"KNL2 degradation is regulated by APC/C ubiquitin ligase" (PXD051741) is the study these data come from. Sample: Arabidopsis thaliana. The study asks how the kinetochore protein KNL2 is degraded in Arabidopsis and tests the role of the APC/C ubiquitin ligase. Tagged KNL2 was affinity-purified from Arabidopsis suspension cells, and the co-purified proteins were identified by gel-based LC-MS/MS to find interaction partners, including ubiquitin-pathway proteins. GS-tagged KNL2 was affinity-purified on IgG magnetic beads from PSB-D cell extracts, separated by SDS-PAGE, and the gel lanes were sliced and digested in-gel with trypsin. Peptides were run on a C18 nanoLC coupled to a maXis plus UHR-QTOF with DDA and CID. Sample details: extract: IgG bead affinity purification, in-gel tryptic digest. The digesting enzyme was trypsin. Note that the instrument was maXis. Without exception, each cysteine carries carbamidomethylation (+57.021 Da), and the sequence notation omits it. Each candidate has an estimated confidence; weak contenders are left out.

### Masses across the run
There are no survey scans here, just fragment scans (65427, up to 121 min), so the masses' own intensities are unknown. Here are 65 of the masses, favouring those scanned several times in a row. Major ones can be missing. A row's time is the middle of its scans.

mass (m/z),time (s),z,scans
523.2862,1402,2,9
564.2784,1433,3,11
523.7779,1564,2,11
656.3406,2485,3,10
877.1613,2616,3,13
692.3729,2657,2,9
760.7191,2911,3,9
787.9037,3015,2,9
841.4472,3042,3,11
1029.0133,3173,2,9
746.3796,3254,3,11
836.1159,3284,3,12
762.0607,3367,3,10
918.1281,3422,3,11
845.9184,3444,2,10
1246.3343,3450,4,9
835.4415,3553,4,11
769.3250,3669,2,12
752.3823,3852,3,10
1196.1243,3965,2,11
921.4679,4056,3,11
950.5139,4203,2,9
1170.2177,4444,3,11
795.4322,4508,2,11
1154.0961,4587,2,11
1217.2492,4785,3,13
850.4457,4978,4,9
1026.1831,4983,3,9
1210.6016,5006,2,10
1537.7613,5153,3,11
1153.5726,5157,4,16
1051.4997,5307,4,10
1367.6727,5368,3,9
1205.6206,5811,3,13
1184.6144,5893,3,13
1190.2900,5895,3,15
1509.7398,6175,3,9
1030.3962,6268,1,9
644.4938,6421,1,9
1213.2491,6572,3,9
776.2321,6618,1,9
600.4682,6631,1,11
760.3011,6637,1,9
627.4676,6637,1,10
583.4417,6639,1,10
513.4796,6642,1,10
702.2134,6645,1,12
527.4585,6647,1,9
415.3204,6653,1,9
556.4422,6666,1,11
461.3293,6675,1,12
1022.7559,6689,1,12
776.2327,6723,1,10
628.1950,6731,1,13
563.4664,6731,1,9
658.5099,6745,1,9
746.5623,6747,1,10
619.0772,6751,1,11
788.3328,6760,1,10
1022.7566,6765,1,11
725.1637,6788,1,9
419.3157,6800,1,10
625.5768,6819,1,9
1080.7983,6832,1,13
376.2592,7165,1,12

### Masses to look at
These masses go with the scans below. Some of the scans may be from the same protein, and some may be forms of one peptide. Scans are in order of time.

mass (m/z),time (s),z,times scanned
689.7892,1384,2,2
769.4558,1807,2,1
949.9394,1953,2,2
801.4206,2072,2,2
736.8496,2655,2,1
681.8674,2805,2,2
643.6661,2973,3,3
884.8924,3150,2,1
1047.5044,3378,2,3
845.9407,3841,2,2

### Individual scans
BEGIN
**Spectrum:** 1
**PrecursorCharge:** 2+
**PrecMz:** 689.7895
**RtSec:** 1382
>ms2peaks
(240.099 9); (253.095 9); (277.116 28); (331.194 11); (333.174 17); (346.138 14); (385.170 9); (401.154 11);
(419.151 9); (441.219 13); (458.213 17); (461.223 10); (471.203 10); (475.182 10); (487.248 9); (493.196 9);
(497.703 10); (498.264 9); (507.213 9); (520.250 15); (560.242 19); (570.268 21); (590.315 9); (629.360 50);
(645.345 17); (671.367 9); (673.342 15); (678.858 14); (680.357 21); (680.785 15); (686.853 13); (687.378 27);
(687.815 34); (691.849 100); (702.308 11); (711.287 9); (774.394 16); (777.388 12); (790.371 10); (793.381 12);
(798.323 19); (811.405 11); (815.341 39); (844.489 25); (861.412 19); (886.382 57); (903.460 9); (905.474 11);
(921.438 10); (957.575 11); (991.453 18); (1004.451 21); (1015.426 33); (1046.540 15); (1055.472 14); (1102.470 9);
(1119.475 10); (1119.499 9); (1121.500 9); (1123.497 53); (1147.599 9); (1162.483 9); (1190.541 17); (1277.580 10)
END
Interpreted peaks:
m/z 441.219: y3
m/z 570.268: y4
m/z 815.341: y6
m/z 886.382: y7
m/z 1015.426: y8
m/z 1162.483: y9
m/z 493.196: b4
m/z 798.323: y6-NH3
m/z 346.138: b3-H2O
m/z 475.182: b4-H2O
m/z 680.785: prec-H2O++
Sequences that fit:
1. ESFEANMEHER, 99%

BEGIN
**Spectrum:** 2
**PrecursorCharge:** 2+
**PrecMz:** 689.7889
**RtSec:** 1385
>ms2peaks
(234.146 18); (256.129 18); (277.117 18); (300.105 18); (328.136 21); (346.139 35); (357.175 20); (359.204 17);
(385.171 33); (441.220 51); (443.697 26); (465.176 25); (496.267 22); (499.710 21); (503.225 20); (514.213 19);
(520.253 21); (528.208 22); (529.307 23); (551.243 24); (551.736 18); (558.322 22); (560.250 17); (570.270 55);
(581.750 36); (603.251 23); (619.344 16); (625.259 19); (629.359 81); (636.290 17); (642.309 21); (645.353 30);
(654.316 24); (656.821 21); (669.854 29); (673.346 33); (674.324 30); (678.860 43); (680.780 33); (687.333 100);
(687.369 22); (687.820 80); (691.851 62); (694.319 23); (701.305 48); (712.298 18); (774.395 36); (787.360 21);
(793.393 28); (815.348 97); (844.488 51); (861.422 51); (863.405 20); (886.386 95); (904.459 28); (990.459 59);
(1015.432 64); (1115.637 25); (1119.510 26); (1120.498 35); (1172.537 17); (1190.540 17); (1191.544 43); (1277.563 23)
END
The same precursor as scan 1 and at about the same time. Recurring here: that scan's y3, y4, y6, y7 and y8.
Interpreted peaks:
m/z 441.220: y3
m/z 570.270: y4
m/z 701.305: y5
m/z 815.348: y6
m/z 886.386: y7
m/z 443.697: y7++
m/z 1015.432: y8
m/z 581.750: y9++
m/z 625.259: y10++
m/z 499.710: y8-NH3++
m/z 346.139: b3-H2O
m/z 680.780: prec-H2O++
Sequences that fit:
1. ESFEANMEHER, 99%

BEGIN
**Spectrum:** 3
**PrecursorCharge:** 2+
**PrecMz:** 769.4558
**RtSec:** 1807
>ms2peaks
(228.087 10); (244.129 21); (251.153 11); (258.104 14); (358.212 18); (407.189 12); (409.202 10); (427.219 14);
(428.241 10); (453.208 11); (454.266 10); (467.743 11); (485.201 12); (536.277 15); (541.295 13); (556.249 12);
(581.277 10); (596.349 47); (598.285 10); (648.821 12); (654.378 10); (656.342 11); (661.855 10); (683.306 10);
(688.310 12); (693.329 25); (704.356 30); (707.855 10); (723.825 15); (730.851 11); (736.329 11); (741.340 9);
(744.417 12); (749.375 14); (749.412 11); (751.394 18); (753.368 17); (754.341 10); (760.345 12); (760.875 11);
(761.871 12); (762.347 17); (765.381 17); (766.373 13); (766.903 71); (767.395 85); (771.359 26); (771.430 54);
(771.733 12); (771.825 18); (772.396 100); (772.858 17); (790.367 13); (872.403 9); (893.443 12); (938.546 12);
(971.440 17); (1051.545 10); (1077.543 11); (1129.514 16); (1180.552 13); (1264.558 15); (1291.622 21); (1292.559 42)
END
Interpreted peaks:
m/z 541.295: b6
m/z 654.378: b7
m/z 938.546: b9
Sequences that fit:
1. IAAGEVIQRPVSAVK, 60%

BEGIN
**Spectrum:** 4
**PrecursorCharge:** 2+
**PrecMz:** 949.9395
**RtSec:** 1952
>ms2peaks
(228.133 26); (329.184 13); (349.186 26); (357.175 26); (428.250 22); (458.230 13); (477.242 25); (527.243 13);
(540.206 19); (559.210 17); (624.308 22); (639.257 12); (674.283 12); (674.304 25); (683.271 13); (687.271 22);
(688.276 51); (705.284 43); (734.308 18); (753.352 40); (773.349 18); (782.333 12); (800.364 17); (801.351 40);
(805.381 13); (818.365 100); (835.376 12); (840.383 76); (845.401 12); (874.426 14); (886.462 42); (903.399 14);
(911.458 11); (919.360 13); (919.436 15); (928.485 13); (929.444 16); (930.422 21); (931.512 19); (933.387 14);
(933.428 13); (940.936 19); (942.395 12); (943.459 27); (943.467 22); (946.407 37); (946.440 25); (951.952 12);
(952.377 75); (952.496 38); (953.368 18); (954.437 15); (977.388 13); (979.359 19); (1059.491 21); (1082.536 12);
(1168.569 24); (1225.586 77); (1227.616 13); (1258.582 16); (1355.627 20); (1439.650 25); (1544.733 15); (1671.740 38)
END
Interpreted peaks:
m/z 349.186: y3
m/z 477.242: y4
m/z 624.308: y5
m/z 753.352: y6
m/z 840.383: y7
m/z 1168.569: y10
m/z 1225.586: y11
m/z 1671.740: y15
m/z 228.133: b2
m/z 357.175: b3
m/z 458.230: b4
m/z 674.304: b6
m/z 818.365: b8
m/z 946.407: b9
m/z 1059.491: b10
m/z 527.243: b5-H2O
m/z 329.184: a3
m/z 940.936: prec-H2O++
Sequences that fit:
1. VQETSEGSQLSEFQSSR, 99%

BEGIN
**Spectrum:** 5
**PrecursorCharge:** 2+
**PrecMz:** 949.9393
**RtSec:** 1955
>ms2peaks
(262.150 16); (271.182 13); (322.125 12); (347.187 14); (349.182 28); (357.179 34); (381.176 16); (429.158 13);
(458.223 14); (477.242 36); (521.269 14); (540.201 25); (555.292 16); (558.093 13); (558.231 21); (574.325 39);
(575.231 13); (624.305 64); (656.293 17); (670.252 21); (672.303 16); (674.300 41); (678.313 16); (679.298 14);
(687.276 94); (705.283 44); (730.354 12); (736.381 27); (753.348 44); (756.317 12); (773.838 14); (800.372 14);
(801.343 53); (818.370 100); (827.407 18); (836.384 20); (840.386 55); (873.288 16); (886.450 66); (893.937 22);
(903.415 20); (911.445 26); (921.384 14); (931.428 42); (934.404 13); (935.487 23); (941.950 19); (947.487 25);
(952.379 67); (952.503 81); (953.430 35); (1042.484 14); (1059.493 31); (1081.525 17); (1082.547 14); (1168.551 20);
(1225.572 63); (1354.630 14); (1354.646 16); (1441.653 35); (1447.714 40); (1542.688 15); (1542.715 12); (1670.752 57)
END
Same precursor as scan 4 and at about the same time. The peaks in common include that scan's b10, y3, y4, y5, y6, y7, y10 and y11.
Interpreted peaks:
m/z 262.150: y2
m/z 349.182: y3
m/z 477.242: y4
m/z 624.305: y5
m/z 753.348: y6
m/z 840.386: y7
m/z 1081.525: y9
m/z 1168.551: y10
m/z 1225.572: y11
m/z 1354.630: y12
m/z 1441.653: y13
m/z 1542.715: y14
m/z 836.384: y15++
m/z 357.179: b3
m/z 458.223: b4
m/z 674.300: b6
m/z 1059.493: b10
m/z 656.293: b6-H2O
m/z 1042.484: b10-NH3
Sequences that fit:
1. VQETSEGSQLSEFQSSR, 99%

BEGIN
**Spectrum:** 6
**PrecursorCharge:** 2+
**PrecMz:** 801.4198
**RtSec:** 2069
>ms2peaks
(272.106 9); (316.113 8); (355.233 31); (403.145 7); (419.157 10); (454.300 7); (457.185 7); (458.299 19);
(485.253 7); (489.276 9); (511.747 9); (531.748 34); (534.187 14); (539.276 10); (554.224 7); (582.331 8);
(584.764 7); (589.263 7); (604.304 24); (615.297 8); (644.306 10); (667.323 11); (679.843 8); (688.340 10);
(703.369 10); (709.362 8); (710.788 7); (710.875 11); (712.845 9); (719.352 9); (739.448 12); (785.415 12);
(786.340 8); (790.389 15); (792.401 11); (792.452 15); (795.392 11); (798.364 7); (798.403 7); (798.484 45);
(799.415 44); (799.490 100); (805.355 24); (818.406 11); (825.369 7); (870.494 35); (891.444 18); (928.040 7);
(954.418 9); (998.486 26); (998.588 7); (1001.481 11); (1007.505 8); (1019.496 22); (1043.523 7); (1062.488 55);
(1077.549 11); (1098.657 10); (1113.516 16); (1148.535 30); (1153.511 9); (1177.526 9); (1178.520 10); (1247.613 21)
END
Interpreted peaks:
m/z 719.352: y6
m/z 790.389: y7
m/z 891.444: y8
m/z 1019.496: y9
m/z 1148.535: y10
m/z 1247.613: y11
m/z 688.340: y12++
m/z 355.233: b3
m/z 454.300: b4
m/z 1001.481: y9-H2O
m/z 615.297: y11-H2O++
Sequences that fit:
1. ILQVEQTADENTIK, 99%

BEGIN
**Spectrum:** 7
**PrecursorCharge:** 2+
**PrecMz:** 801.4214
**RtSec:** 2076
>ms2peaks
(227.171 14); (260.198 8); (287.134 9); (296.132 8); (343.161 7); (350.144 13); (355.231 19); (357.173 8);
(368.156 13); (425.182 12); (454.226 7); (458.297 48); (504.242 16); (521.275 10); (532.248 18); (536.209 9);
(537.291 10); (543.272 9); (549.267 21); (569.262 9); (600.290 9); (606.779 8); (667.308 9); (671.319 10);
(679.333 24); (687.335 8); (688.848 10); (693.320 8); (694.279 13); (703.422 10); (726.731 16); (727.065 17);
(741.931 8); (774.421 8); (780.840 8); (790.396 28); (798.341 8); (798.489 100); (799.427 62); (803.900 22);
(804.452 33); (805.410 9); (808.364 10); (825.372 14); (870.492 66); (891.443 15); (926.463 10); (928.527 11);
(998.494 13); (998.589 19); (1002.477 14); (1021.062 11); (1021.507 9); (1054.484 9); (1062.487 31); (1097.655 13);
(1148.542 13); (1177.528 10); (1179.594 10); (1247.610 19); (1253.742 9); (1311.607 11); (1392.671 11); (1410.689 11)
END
Same precursor as scan 6 and at about the same time. Shared peaks include scan 6's b3, y7, y8, y10 and y11.
Interpreted peaks:
m/z 260.198: y2
m/z 790.396: y7
m/z 891.443: y8
m/z 1148.542: y10
m/z 1247.610: y11
m/z 227.171: b2
m/z 355.231: b3
m/z 1002.477: y9-NH3
m/z 679.333: y12-H2O++
Sequences that fit:
1. ILQVEQTADENTIK, 90%

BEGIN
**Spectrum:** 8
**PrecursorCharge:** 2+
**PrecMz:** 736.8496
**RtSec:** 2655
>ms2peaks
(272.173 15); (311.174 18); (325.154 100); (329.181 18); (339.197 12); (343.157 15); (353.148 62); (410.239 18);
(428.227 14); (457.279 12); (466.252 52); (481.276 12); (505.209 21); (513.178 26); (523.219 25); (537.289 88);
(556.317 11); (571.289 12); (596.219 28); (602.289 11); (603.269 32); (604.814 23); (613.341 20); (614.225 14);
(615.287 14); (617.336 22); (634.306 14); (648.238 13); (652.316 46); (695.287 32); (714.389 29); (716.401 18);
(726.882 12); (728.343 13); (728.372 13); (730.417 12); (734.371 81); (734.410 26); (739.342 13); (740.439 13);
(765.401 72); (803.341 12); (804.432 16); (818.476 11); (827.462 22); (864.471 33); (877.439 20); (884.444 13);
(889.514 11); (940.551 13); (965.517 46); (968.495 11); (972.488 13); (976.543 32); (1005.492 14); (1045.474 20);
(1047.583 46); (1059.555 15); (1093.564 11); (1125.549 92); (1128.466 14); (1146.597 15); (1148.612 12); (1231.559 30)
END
Interpreted peaks:
m/z 603.269: y5
m/z 803.341: y7
m/z 1045.474: y9
m/z 1231.559: y10
m/z 428.227: b3
m/z 728.343: prec-NH3++
Sequences that fit:
1. IQWLEAEPDDEK, 90%

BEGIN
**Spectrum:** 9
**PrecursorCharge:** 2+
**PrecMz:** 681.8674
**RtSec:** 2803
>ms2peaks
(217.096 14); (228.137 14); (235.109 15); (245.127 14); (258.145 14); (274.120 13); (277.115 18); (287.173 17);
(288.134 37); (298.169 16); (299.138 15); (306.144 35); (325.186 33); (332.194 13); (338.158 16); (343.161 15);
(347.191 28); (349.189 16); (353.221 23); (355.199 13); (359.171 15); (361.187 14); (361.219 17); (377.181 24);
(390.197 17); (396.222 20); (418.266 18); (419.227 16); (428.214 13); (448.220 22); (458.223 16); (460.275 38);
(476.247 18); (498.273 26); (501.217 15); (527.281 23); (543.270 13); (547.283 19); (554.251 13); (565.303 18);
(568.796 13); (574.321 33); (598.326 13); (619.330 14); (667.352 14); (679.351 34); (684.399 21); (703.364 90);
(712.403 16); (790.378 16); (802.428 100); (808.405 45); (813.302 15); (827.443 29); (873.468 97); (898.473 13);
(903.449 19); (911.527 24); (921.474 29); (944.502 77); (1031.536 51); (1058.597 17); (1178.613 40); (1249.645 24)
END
Interpreted peaks:
m/z 347.191: y3
m/z 460.275: y4
m/z 574.321: y5
m/z 703.364: y6
m/z 802.428: y7
m/z 873.468: y8
m/z 944.502: y9
m/z 1031.536: y10
m/z 1178.613: y11
m/z 1249.645: y12
m/z 332.194: b3
m/z 419.227: b4
m/z 903.449: b9
m/z 258.145: y2-H2O
m/z 217.096: internal-FS-H2O
m/z 235.109: internal-FS
m/z 288.134: internal-AFS-H2O
m/z 306.144: internal-AFS
m/z 343.161: internal-VEN
m/z 377.181: internal-AFSA
m/z 428.214: internal-ENLA
Sequences that fit:
1. IAFSAAVENLAEK, 99%

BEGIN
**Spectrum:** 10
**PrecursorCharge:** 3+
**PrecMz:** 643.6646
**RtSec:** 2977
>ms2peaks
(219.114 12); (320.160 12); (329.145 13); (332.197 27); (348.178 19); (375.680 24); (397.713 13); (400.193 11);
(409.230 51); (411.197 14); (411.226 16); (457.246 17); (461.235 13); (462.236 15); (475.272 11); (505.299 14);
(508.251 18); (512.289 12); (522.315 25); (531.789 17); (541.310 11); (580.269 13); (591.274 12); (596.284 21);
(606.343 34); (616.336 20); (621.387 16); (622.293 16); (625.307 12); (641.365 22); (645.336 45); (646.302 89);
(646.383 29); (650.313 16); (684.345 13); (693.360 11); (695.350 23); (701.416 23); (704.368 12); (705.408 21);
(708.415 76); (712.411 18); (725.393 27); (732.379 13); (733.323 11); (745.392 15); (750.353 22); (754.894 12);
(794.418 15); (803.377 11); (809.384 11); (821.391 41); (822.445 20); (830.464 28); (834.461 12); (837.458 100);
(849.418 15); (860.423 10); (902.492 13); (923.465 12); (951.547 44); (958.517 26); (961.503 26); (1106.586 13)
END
Interpreted peaks:
m/z 701.416: y6
m/z 830.464: y7
m/z 958.517: y8
m/z 508.251: b4
m/z 622.293: b5
m/z 750.353: b6
m/z 375.680: b6++
m/z 821.391: b7
m/z 411.197: b7++
m/z 733.323: b6-NH3
m/z 803.377: b7-H2O
Sequences that fit:
1. HEQLNQAFQEAQEILK via the M+3 peak, 90%

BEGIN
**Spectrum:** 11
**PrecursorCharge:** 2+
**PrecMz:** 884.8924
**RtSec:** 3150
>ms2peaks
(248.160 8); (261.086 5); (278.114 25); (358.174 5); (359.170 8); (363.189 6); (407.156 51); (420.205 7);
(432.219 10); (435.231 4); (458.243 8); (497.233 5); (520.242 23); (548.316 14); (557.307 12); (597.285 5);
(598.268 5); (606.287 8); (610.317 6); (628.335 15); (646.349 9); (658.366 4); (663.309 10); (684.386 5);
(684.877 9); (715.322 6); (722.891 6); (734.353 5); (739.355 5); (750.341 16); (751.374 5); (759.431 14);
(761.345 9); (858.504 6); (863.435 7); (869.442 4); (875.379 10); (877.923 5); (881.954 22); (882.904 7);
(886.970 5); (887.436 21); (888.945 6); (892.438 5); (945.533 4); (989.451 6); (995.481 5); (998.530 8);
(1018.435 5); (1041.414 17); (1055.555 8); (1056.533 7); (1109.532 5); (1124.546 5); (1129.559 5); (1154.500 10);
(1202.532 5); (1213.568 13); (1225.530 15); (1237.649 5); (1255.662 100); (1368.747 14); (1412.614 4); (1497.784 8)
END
Interpreted peaks:
m/z 1041.414: y9
m/z 1154.500: y10
m/z 1225.530: y11
m/z 358.174: b4
m/z 597.285: b6-H2O
m/z 598.268: b6-NH3
m/z 989.451: b9-NH3
Sequences that fit:
1. AGQTWAIYDDMGGMPR, 90%

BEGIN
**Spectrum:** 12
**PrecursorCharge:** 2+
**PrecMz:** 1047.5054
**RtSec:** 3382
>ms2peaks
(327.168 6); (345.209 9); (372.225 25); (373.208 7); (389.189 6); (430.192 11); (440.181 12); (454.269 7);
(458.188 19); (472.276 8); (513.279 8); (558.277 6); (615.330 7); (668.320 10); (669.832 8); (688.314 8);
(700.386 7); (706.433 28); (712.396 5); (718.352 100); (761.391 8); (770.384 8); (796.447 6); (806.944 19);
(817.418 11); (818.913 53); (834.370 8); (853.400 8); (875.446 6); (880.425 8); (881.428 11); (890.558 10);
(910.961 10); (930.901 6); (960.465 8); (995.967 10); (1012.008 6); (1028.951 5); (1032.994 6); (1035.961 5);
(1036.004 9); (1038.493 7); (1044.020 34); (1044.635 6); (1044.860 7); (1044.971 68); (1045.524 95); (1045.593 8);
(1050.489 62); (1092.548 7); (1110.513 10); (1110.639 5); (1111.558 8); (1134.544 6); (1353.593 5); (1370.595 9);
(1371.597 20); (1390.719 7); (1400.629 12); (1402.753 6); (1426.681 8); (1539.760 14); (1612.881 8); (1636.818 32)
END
Interpreted peaks:
m/z 372.225: y3
m/z 1426.681: y13
m/z 1539.760: y14
m/z 770.384: y14++
m/z 1636.818: y15
m/z 818.913: y15++
m/z 458.188: b5
m/z 668.320: b7
m/z 761.391: y14-H2O++
m/z 440.181: b5-H2O
m/z 430.192: a5
m/z 1038.493: prec-H2O++
Sequences that fit:
1. EGN[Deamidated]GVPIGSYEFDTAALPQK, 55%

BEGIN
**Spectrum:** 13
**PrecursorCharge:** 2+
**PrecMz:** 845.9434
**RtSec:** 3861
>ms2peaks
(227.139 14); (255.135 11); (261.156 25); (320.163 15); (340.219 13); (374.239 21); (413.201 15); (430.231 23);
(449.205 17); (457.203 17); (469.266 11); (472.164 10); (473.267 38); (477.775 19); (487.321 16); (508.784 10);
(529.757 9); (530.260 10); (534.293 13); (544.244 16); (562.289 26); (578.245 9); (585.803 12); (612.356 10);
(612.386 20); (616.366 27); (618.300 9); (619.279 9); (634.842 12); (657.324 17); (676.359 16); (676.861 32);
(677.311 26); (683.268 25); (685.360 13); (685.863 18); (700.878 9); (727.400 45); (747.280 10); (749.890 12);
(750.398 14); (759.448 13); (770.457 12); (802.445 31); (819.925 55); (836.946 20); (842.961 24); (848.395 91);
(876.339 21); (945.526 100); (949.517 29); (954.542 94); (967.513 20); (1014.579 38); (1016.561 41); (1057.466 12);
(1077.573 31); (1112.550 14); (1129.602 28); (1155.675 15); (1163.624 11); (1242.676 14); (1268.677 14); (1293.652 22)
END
Interpreted peaks:
m/z 612.386: y5
m/z 759.448: y6
m/z 1014.579: y9
m/z 1129.602: y10
m/z 1242.676: y11
m/z 320.163: b3
m/z 449.205: b4
m/z 562.289: b5
m/z 677.311: b6
m/z 727.400: y13-NH3++
m/z 534.293: a5
m/z 836.946: prec-H2O++
Sequences that fit:
1. GYVELDPSAFPLNLR, 90%

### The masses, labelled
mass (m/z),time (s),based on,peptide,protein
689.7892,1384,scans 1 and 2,ESFEANMEHER,CRWN2
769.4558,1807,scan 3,IAAGEVIQRPVSAVK (uncertain),"MLH1, if the peptide is right"
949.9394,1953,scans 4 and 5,VQETSEGSQLSEFQSSR,CRWN2
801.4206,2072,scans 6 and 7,ILQVEQTADENTIK,J domain-containing protein (A0A5S9Y5C8)
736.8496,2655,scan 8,IQWLEAEPDDEK,J domain-containing protein (A0A5S9Y5C8)
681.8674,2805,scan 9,IAFSAAVENLAEK,PPR336
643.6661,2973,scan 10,HEQLNQAFQEAQEILK via the M+3 peak,CRWN2
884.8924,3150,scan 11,AGQTWAIYDDMGGMPR,J domain-containing protein (A0A5S9Y5C8)
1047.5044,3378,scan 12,EGN[Deamidated]GVPIGSYEFDTAALPQK (uncertain),"J domain-containing protein (A0A5S9Y5C8), if the peptide is right"
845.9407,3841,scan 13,GYVELDPSAFPLNLR,J domain-containing protein (A0A5S9Y5C8)

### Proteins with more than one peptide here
- Scans 1, 2, 4, 5 and 10: 3 peptides of Protein CROWDED NUCLEI 2 (CRWN2, Q9SAF6). These scans cover residues 117-132, 616-626 and 901-917 of its 1128 residues.
- Scans 6, 7, 8, 11 and 13: 4 peptides of J domain-containing protein (At5g18750, A0A5S9Y5C8). These scans cover residues 70-83, 417-432, 450-461 and 868-882 of its 884 residues. Scan 12 may belong here too.